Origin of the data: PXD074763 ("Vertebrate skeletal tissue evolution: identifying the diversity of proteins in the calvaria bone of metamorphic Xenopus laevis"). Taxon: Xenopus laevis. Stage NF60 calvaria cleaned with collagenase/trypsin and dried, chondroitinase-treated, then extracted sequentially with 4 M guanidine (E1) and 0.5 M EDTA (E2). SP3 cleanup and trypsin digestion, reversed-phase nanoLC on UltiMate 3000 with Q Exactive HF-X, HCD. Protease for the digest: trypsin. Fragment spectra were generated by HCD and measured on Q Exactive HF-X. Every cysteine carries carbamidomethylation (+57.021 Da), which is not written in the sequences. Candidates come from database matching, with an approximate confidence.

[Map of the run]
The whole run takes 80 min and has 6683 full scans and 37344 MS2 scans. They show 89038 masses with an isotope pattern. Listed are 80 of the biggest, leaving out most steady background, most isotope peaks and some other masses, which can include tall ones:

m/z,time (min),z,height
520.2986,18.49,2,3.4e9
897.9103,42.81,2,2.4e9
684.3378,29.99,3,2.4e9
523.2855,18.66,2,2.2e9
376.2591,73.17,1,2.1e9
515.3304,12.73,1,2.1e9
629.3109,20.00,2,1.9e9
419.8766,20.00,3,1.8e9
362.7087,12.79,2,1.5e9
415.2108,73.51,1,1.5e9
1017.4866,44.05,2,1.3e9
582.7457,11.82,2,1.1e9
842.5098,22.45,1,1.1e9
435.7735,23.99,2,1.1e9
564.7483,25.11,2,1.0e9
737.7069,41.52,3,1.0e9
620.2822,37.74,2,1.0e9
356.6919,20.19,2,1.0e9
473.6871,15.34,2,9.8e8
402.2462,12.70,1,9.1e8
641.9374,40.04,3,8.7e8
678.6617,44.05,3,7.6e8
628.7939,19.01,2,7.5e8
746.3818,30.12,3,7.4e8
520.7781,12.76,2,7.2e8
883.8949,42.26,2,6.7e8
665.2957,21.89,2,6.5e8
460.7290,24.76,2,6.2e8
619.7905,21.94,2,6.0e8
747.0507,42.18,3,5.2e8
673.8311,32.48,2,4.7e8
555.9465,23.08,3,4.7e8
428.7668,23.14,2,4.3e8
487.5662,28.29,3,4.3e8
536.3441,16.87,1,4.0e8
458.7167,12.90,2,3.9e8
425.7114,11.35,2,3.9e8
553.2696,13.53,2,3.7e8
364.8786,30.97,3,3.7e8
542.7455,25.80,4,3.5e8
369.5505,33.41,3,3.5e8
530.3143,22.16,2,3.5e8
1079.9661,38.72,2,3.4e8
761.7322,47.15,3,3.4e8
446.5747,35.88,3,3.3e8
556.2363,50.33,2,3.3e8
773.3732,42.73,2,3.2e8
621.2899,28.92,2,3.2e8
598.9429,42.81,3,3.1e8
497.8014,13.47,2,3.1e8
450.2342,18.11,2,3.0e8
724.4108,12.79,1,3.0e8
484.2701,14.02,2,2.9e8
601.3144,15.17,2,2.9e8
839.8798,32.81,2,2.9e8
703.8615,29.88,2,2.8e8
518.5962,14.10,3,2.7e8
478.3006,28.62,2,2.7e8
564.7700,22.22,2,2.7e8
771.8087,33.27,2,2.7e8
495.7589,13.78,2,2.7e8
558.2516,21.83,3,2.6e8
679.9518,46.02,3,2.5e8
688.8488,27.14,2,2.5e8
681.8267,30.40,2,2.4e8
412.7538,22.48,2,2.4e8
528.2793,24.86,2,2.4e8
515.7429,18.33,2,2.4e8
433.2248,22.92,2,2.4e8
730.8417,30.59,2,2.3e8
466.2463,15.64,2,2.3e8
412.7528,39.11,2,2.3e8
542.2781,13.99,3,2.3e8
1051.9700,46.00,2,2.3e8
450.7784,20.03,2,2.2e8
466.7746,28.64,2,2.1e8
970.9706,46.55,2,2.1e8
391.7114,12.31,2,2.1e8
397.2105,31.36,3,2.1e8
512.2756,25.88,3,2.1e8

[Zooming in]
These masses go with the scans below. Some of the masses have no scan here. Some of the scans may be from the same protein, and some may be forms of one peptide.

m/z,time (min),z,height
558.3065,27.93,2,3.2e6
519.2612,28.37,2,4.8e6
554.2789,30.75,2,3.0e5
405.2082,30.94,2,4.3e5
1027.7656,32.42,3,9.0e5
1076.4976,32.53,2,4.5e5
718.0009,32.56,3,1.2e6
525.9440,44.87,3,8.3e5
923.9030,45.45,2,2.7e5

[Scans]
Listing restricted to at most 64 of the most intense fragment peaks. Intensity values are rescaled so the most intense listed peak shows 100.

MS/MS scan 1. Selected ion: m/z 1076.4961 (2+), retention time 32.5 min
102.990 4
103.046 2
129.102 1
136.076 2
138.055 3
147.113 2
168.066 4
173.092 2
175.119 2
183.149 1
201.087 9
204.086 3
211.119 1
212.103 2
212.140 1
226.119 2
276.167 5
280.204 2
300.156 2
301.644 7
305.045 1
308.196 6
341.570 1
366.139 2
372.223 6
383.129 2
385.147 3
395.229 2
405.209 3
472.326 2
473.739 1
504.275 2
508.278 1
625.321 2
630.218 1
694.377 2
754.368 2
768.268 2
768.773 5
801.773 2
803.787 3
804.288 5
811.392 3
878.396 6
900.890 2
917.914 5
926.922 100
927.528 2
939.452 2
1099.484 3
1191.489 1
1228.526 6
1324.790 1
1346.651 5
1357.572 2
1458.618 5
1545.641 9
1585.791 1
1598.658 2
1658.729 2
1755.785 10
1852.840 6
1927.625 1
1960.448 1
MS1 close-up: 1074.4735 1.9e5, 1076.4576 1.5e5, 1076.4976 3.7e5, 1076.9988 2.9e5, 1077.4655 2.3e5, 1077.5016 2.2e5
Top hit: AEVPPISTEECQGSYVETR
Confidence in the match: 0.99
Protein: Plasma kallikrein B1 isoform X1 (klkb1.L, A0A8J1M5A3)
Peak labels:
102.990 4 ?
103.046 2 ?
129.102 1 ?
136.076 2 imm Y
138.055 3 ?
147.113 2 ?
168.066 4 ?
173.092 2 a2
175.119 2 y1
183.149 1 ?
201.087 9 b2
204.086 3 ?
211.119 1 ?
212.103 2 ?
212.140 1 ?
226.119 2 ?
276.167 5 y2
280.204 2 ?
300.156 2 b3
301.644 7 ?
305.045 1 ?
308.196 6 int(PPI)
341.570 1 ?
366.139 2 ?
372.223 6 ?
383.129 2 ?
385.147 3 ?
395.229 2 int(PPIS)
405.209 3 y3
472.326 2 ?
473.739 1 ?
504.275 2 y4
508.278 1 ?
625.321 2 int(PPISTE)
630.218 1 ?
694.377 2 b7
754.368 2 y6
768.268 2 ?
768.773 5 ?
801.773 2 ?
803.787 3 ?
804.288 5 ?
811.392 3 y7
878.396 6 y15^2
900.890 2 ?
917.914 5 y16-18^2
926.922 100 y16^2
927.528 2 ?
939.452 2 y8
1099.484 3 y9
1191.489 1 ?
1228.526 6 y10
1324.790 1 ?
1346.651 5 ?
1357.572 2 y11
1458.618 5 y12
1545.641 9 y13
1585.791 1 ?
1598.658 2 ?
1658.729 2 y14
1755.785 10 y15
1852.840 6 y16
1927.625 1 ?
1960.448 1 ?

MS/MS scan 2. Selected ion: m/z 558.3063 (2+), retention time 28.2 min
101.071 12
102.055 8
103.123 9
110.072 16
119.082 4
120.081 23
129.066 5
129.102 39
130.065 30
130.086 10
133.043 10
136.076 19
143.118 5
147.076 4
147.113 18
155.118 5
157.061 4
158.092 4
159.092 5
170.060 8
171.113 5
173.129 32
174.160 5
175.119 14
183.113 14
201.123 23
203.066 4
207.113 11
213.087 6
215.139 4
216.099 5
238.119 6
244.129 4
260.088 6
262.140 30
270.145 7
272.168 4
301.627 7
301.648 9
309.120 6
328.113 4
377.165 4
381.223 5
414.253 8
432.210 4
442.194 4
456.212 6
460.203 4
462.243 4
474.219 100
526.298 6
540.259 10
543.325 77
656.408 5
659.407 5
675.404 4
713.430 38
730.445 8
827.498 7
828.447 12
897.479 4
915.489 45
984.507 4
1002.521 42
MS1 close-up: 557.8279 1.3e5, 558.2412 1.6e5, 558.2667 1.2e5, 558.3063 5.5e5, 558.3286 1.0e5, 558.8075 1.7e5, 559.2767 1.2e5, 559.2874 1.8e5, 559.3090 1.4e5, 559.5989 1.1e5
Top hit: ISSN(deam)GLPTGIR
Confidence in the match: 0.99
Protein: Plasma kallikrein B1 isoform X1 (klkb1.L, A0A8J1M5A3)
Peak labels:
101.071 12 ?
102.055 8 ?
103.123 9 ?
110.072 16 ?
119.082 4 ?
120.081 23 ?
129.066 5 ?
129.102 39 ?
130.065 30 ?
130.086 10 ?
133.043 10 ?
136.076 19 ?
143.118 5 int(GL-28)
147.076 4 ?
147.113 18 ?
155.118 5 ?
157.061 4 ?
158.092 4 y1-17
159.092 5 ?
170.060 8 ?
171.113 5 int(GL)
173.129 32 a2
174.160 5 ?
175.119 14 y1
183.113 14 b2-18
201.123 23 b2
203.066 4 int(SN(deam))
207.113 11 ?
213.087 6 ?
215.139 4 ?
216.099 5 ?
238.119 6 ?
244.129 4 ?
260.088 6 int(SN(deam)G)
262.140 30 ?
270.145 7 b3-18
272.168 4 y5^2
301.627 7 ?
301.648 9 ?
309.120 6 ?
328.113 4 ?
377.165 4 ?
381.223 5 ?
414.253 8 ?
432.210 4 a5
442.194 4 b5-18
456.212 6 ?
460.203 4 b5
462.243 4 ?
474.219 100 ?
526.298 6 y5-17
540.259 10 ?
543.325 77 y5
656.408 5 y6
659.407 5 ?
675.404 4 ?
713.430 38 y7
730.445 8 ?
827.498 7 ?
828.447 12 ?
897.479 4 y9-18
915.489 45 y9
984.507 4 y10-18
1002.521 42 y10

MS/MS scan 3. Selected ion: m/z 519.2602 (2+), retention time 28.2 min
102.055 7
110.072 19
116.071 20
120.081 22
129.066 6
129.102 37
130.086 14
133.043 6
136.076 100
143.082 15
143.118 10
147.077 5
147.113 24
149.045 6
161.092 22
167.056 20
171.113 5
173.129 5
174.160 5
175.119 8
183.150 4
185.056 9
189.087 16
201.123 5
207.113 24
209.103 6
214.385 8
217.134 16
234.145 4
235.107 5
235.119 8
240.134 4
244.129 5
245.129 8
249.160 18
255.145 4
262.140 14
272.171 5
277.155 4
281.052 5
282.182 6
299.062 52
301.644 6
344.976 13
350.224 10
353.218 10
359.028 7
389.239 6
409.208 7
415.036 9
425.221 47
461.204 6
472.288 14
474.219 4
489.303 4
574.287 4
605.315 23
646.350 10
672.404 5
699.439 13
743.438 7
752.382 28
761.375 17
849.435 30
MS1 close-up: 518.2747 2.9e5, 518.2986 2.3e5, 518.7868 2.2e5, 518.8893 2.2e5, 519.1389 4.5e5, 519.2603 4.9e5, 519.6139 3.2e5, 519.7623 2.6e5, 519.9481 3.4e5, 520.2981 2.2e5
Top hit: STPFSELEK
Confidence in the match: 0.85
Close rivals: something else - 0.15
Protein: Plasma kallikrein B1 isoform X1 (klkb1.L, A0A8J1M5A3)
Peak labels:
102.055 7 imm E
110.072 19 ?
116.071 20 ?
120.081 22 imm F
129.066 6 ?
129.102 37 y1-18
130.086 14 y1-17
133.043 6 ?
136.076 100 ?
143.082 15 ?
143.118 10 ?
147.077 5 ?
147.113 24 y1
149.045 6 ?
161.092 22 a2
167.056 20 ?
171.113 5 ?
173.129 5 ?
174.160 5 ?
175.119 8 ?
183.150 4 ?
185.056 9 ?
189.087 16 b2
201.123 5 ?
207.113 24 ?
209.103 6 ?
214.385 8 ?
217.134 16 ?
234.145 4 ?
235.107 5 ?
235.119 8 ?
240.134 4 ?
244.129 5 ?
245.129 8 ?
249.160 18 ?
255.145 4 ?
262.140 14 ?
272.171 5 ?
277.155 4 ?
281.052 5 ?
282.182 6 ?
299.062 52 ?
301.644 6 ?
344.976 13 ?
350.224 10 ?
353.218 10 ?
359.028 7 ?
389.239 6 y3
409.208 7 ?
415.036 9 ?
425.221 47 y7^2
461.204 6 int(PFSE)
472.288 14 ?
474.219 4 ?
489.303 4 ?
574.287 4 int(PFSEL)
605.315 23 y5
646.350 10 ?
672.404 5 ?
699.439 13 ?
743.438 7 ?
752.382 28 y6
761.375 17 ?
849.435 30 y7

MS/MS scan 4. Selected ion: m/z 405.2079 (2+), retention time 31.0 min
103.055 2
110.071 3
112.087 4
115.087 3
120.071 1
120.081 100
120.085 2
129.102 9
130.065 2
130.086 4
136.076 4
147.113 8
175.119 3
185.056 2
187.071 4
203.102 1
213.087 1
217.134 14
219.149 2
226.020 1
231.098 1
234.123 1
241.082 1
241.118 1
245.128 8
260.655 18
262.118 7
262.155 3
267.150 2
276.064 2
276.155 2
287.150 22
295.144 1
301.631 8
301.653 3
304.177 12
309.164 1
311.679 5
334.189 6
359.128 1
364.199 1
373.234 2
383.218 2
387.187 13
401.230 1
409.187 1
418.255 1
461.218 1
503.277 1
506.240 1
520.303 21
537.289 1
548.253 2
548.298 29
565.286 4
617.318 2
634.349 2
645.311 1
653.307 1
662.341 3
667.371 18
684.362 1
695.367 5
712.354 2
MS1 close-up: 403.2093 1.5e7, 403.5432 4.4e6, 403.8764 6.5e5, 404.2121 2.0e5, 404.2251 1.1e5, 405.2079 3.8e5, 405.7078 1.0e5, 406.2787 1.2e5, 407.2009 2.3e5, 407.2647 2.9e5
Top hit: no confident match

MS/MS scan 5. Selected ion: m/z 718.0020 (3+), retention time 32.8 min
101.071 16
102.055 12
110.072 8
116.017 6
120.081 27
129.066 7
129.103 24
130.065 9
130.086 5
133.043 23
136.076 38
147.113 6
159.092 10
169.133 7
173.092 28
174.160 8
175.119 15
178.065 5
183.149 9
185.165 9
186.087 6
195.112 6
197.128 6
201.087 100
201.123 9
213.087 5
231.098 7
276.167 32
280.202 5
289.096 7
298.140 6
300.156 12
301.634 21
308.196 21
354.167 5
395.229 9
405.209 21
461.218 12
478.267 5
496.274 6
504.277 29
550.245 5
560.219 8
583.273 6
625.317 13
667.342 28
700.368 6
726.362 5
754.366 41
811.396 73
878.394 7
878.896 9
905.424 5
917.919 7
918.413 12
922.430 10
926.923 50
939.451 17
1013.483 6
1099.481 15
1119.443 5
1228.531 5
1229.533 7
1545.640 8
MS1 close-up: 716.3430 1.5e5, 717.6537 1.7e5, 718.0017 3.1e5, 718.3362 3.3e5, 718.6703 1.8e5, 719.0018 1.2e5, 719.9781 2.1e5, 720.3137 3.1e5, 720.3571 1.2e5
Same neutral mass as scan 1, in a different charge state and at about the same time. Shared peaks include scan 1's y6, y7, y8, y9, y10, y13, y15^2 and y16^2.
Top hit: AEVPPISTEECQGSYVETR
Confidence in the match: 0.99
Protein: Plasma kallikrein B1 isoform X1 (klkb1.L, A0A8J1M5A3)
Peak labels:
101.071 16 imm Q
102.055 12 imm E
110.072 8 ?
116.017 6 ?
120.081 27 ?
129.066 7 ?
129.103 24 ?
130.065 9 ?
130.086 5 ?
133.043 23 imm C(cam)
136.076 38 imm Y
147.113 6 ?
159.092 10 ?
169.133 7 int(VP-28)
173.092 28 a2
174.160 8 ?
175.119 15 y1
178.065 5 ?
183.149 9 ?
185.165 9 ?
186.087 6 int(QG)
195.112 6 int(PP)
197.128 6 int(VP)
201.087 100 b2
201.123 9 int(IS)
213.087 5 int(TE-18)
231.098 7 int(TE)
276.167 32 y2
280.202 5 ?
289.096 7 int(CQ)
298.140 6 ?
300.156 12 b3
301.634 21 ?
308.196 21 int(PPI)
354.167 5 ?
395.229 9 int(PPIS)
405.209 21 y3
461.218 12 ?
478.267 5 ?
496.274 6 int(PPIST)
504.277 29 y4
550.245 5 y9^2
560.219 8 ?
583.273 6 ?
625.317 13 int(PPISTE)
667.342 28 y5
700.368 6 ?
726.362 5 ?
754.366 41 y6
811.396 73 y7
878.394 7 y15^2
878.896 9 y15^2 iso1
905.424 5 ?
917.919 7 y16-18^2
918.413 12 y16-17^2
922.430 10 y8-17
926.923 50 y16^2
939.451 17 y8
1013.483 6 ?
1099.481 15 y9
1119.443 5 ?
1228.531 5 y10
1229.533 7 y10 iso1
1545.640 8 y13

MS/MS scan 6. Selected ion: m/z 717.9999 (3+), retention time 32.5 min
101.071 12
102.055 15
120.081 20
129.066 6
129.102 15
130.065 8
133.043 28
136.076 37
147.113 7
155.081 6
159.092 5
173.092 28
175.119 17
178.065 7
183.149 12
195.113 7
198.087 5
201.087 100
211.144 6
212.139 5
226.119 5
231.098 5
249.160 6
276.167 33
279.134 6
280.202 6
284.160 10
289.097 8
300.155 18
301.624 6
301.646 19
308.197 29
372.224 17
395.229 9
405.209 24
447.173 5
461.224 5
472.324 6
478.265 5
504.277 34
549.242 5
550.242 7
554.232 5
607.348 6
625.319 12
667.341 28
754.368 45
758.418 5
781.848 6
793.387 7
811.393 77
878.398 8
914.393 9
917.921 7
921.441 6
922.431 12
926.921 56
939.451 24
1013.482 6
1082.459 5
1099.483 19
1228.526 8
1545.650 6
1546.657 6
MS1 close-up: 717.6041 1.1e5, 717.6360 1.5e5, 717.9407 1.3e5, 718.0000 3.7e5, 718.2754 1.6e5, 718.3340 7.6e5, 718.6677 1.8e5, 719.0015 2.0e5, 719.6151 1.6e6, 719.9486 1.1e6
Same neutral mass as scan 1, in a different charge state and at about the same time. The peaks in common include that scan's y6, y7, y8, y9, y10, y13, y15^2 and y16^2.
Top hit: AEVPPISTEECQGSYVETR
Confidence in the match: 0.99
Protein: Plasma kallikrein B1 isoform X1 (klkb1.L, A0A8J1M5A3)
Peak labels:
101.071 12 imm Q
102.055 15 imm E
120.081 20 ?
129.066 6 ?
129.102 15 ?
130.065 8 ?
133.043 28 imm C(cam)
136.076 37 imm Y
147.113 7 ?
155.081 6 ?
159.092 5 ?
173.092 28 a2
175.119 17 y1
178.065 7 ?
183.149 12 int(PI-28)
195.113 7 int(PP)
198.087 5 ?
201.087 100 b2
211.144 6 int(PI)
212.139 5 ?
226.119 5 ?
231.098 5 int(TE)
249.160 6 ?
276.167 33 y2
279.134 6 ?
280.202 6 ?
284.160 10 ?
289.097 8 int(CQ)
300.155 18 b3
301.624 6 ?
301.646 19 ?
308.197 29 int(PPI)
372.224 17 ?
395.229 9 int(PPIS)
405.209 24 y3
447.173 5 int(STEE)
461.224 5 y8-18^2
472.324 6 ?
478.265 5 ?
504.277 34 y4
549.242 5 ?
550.242 7 y9^2
554.232 5 ?
607.348 6 b6
625.319 12 int(PPISTE)
667.341 28 y5
754.368 45 y6
758.418 5 ?
781.848 6 ?
793.387 7 y7-18
811.393 77 y7
878.398 8 y15^2
914.393 9 ?
917.921 7 y16-18^2
921.441 6 y8-18
922.431 12 y8-17
926.921 56 y16^2
939.451 24 y8
1013.482 6 ?
1082.459 5 y9-17
1099.483 19 y9
1228.526 8 y10
1545.650 6 y13
1546.657 6 y13 iso1

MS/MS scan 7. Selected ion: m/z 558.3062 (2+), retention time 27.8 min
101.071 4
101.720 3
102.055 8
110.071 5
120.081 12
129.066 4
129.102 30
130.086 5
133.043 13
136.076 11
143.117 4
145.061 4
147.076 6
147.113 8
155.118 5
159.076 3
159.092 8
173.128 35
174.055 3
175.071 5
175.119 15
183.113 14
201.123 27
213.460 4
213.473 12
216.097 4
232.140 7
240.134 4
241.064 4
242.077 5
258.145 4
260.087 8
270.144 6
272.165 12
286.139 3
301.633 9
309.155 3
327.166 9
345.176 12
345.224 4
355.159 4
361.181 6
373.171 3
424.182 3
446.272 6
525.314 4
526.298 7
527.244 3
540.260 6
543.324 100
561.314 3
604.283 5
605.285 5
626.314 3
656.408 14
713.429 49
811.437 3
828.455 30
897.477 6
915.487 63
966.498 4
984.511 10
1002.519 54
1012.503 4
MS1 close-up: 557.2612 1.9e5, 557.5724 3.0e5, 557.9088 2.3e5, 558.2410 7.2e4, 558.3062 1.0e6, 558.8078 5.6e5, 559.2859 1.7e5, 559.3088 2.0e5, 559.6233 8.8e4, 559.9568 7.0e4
Same precursor as scan 2 and at about the same time. Shared peaks include that scan's b2, y1, y5, y5^2, y6, y7, y9 and y10.
Top hit: ISSN(deam)GLPTGIR
Confidence in the match: 0.99
Protein: Plasma kallikrein B1 isoform X1 (klkb1.L, A0A8J1M5A3)
Peak labels:
101.071 4 ?
101.720 3 ?
102.055 8 ?
110.071 5 ?
120.081 12 ?
129.066 4 ?
129.102 30 ?
130.086 5 ?
133.043 13 ?
136.076 11 ?
143.117 4 ?
145.061 4 ?
147.076 6 int(SS-28)
147.113 8 ?
155.118 5 ?
159.076 3 int(TG)
159.092 8 ?
173.128 35 a2
174.055 3 ?
175.071 5 int(SS)
175.119 15 y1
183.113 14 b2-18
201.123 27 b2
213.460 4 ?
213.473 12 ?
216.097 4 ?
232.140 7 ?
240.134 4 ?
241.064 4 ?
242.077 5 int(SN(deam)G-18)
258.145 4 ?
260.087 8 int(SN(deam)G)
270.144 6 b3-18
272.165 12 y5^2
286.139 3 int(N(deam)GL)
301.633 9 ?
309.155 3 ?
327.166 9 ?
345.176 12 ?
345.224 4 y3
355.159 4 ?
361.181 6 ?
373.171 3 int(SN(deam)GL)
424.182 3 ?
446.272 6 y4
525.314 4 y5-18
526.298 7 y5-17
527.244 3 ?
540.260 6 ?
543.324 100 y5
561.314 3 ?
604.283 5 ?
605.285 5 ?
626.314 3 ?
656.408 14 y6
713.429 49 y7
811.437 3 y8-17
828.455 30 y8
897.477 6 y9-18
915.487 63 y9
966.498 4 ?
984.511 10 y10-18
1002.519 54 y10
1012.503 4 ?

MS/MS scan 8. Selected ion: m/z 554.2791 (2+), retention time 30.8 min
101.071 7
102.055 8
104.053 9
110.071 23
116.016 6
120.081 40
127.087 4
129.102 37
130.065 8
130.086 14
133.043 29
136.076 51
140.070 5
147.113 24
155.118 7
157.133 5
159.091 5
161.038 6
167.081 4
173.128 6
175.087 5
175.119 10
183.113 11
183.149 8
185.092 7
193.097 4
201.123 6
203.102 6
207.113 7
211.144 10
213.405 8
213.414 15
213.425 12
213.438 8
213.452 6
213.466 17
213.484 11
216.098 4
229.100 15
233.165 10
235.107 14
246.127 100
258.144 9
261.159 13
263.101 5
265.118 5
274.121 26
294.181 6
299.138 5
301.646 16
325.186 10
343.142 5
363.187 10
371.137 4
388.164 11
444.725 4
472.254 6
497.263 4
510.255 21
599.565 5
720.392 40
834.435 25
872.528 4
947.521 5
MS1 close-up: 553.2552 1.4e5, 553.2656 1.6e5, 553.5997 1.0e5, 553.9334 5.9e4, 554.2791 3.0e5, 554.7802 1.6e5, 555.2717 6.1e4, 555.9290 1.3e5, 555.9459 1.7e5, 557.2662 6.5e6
Top hit: CLNPIFSEK
Confidence in the match: 0.99
Protein: Uncharacterized protein (XELAEV_18036815mg, A0A974H9T8)
Peak labels:
101.071 7 ?
102.055 8 imm E
104.053 9 ?
110.071 23 ?
116.016 6 ?
120.081 40 imm F
127.087 4 ?
129.102 37 y1-18
130.065 8 ?
130.086 14 y1-17
133.043 29 a1
136.076 51 ?
140.070 5 ?
147.113 24 y1
155.118 7 ?
157.133 5 ?
159.091 5 ?
161.038 6 ?
167.081 4 ?
173.128 6 ?
175.087 5 ?
175.119 10 ?
183.113 11 ?
183.149 8 int(PI-28)
185.092 7 ?
193.097 4 ?
201.123 6 ?
203.102 6 ?
207.113 7 int(FS-28)
211.144 10 int(PI)
213.405 8 ?
213.414 15 ?
213.425 12 ?
213.438 8 ?
213.452 6 ?
213.466 17 ?
213.484 11 ?
216.098 4 ?
229.100 15 ?
233.165 10 int(IF-28)
235.107 14 int(FS)
246.127 100 a2
258.144 9 y2-18
261.159 13 int(IF)
263.101 5 ?
265.118 5 ?
274.121 26 b2
294.181 6 ?
299.138 5 ?
301.646 16 ?
325.186 10 int(LNP)
343.142 5 ?
363.187 10 y3
371.137 4 b3-17
388.164 11 b3
444.725 4 ?
472.254 6 int(NPIF)
497.263 4 ?
510.255 21 y4
599.565 5 ?
720.392 40 y6
834.435 25 y7
872.528 4 ?
947.521 5 y8

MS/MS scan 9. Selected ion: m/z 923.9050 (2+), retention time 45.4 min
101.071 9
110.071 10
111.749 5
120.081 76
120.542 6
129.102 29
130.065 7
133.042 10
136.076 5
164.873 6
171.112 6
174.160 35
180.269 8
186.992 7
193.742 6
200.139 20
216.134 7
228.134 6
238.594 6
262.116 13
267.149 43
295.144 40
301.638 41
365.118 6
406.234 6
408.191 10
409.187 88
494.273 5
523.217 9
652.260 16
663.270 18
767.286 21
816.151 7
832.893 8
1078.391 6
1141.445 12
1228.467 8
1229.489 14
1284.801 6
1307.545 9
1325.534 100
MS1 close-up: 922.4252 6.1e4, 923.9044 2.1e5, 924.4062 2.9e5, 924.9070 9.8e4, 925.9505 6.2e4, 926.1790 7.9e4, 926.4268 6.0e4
Top hit: FFNLPSCTLDEDCTK
Confidence in the match: 0.99
Protein: Uncharacterized protein (XELAEV_18036815mg, A0A974H9T8)
Peak labels:
101.071 9 ?
110.071 10 ?
111.749 5 ?
120.081 76 imm F
120.542 6 ?
129.102 29 y1-18
130.065 7 ?
133.042 10 imm C(cam)
136.076 5 ?
164.873 6 ?
171.112 6 ?
174.160 35 ?
180.269 8 ?
186.992 7 ?
193.742 6 ?
200.139 20 int(NL-28)
216.134 7 ?
228.134 6 int(NL)
238.594 6 ?
262.116 13 int(FN)
267.149 43 a2
295.144 40 b2
301.638 41 ?
365.118 6 ?
406.234 6 ?
408.191 10 y3
409.187 88 b3
494.273 5 ?
523.217 9 y4
652.260 16 y5
663.270 18 y11^2
767.286 21 y6
816.151 7 ?
832.893 8 ?
1078.391 6 ?
1141.445 12 y9
1228.467 8 ?
1229.489 14 ?
1284.801 6 ?
1307.545 9 ?
1325.534 100 y11

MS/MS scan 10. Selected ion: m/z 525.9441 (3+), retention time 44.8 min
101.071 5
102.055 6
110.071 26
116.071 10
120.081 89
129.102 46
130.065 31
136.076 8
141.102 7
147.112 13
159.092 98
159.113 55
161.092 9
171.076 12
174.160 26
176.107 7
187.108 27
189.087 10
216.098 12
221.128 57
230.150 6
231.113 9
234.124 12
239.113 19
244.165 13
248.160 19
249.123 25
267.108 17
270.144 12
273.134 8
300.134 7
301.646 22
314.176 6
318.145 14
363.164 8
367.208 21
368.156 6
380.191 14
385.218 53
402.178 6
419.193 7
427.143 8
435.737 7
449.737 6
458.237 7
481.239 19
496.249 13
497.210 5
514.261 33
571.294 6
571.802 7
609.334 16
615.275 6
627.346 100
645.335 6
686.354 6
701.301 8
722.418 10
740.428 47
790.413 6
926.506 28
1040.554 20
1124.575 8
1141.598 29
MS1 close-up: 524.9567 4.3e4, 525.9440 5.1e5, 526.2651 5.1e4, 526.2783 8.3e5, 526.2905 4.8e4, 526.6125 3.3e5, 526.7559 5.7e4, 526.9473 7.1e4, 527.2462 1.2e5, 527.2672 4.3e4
Top hit: VSTFTNWILEHTK
Confidence in the match: 0.99
Protein: Plasma kallikrein B1 isoform X1 (klkb1.L, A0A8J1M5A3)
Peak labels:
101.071 5 ?
102.055 6 imm E
110.071 26 imm H
116.071 10 y2-17^2
120.081 89 imm F
129.102 46 y1-18
130.065 31 ?
136.076 8 ?
141.102 7 ?
147.112 13 y1
159.092 98 imm W
159.113 55 a2
161.092 9 int(ST-28)
171.076 12 int(ST-18)
174.160 26 ?
176.107 7 ?
187.108 27 b2
189.087 10 int(ST)
216.098 12 int(TN)
221.128 57 ?
230.150 6 y2-18
231.113 9 ?
234.124 12 ?
239.113 19 int(HT)
244.165 13 ?
248.160 19 y2
249.123 25 y4-17^2
267.108 17 int(EH)
270.144 12 b3-18
273.134 8 ?
300.134 7 ?
301.646 22 ?
314.176 6 y5^2
318.145 14 ?
363.164 8 int(FTN)
367.208 21 y3-18
368.156 6 int(EHT)
380.191 14 int(LEH)
385.218 53 y3
402.178 6 int(TNW)
419.193 7 ?
427.143 8 ?
435.737 7 ?
449.737 6 ?
458.237 7 ?
481.239 19 int(LEHT)
496.249 13 y4-18
497.210 5 ?
514.261 33 y4
571.294 6 ?
571.802 7 ?
609.334 16 y5-18
615.275 6 ?
627.346 100 y5
645.335 6 ?
686.354 6 y11-18^2
701.301 8 ?
722.418 10 y6-18
740.428 47 y6
790.413 6 ?
926.506 28 y7
1040.554 20 y8
1124.575 8 y9-17
1141.598 29 y9

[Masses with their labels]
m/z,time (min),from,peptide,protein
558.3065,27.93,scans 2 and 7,ISSN(deam)GLPTGIR,klkb1.L
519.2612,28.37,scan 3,STPFSELEK,klkb1.L
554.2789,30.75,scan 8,CLNPIFSEK,Uncharacterized protein (A0A974H9T8)
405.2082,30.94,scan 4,no label,-
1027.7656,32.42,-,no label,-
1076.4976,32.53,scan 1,AEVPPISTEECQGSYVETR,klkb1.L
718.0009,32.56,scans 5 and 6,AEVPPISTEECQGSYVETR,klkb1.L
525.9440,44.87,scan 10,VSTFTNWILEHTK,klkb1.L
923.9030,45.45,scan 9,FFNLPSCTLDEDCTK,Uncharacterized protein (A0A974H9T8)

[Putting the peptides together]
- Scans 1, 2, 3, 5, 6, 7 and 10: 4 peptides of Plasma kallikrein B1 isoform X1 (klkb1.L, A0A8J1M5A3). These scans cover residues 349-359, 462-470, 540-558 and 616-628 of its 641 residues.
- Scans 8 and 9: 2 peptides of Uncharacterized protein (XELAEV_18036815mg, A0A974H9T8). These scans cover residues 139-153 and 167-175 of its 271 residues.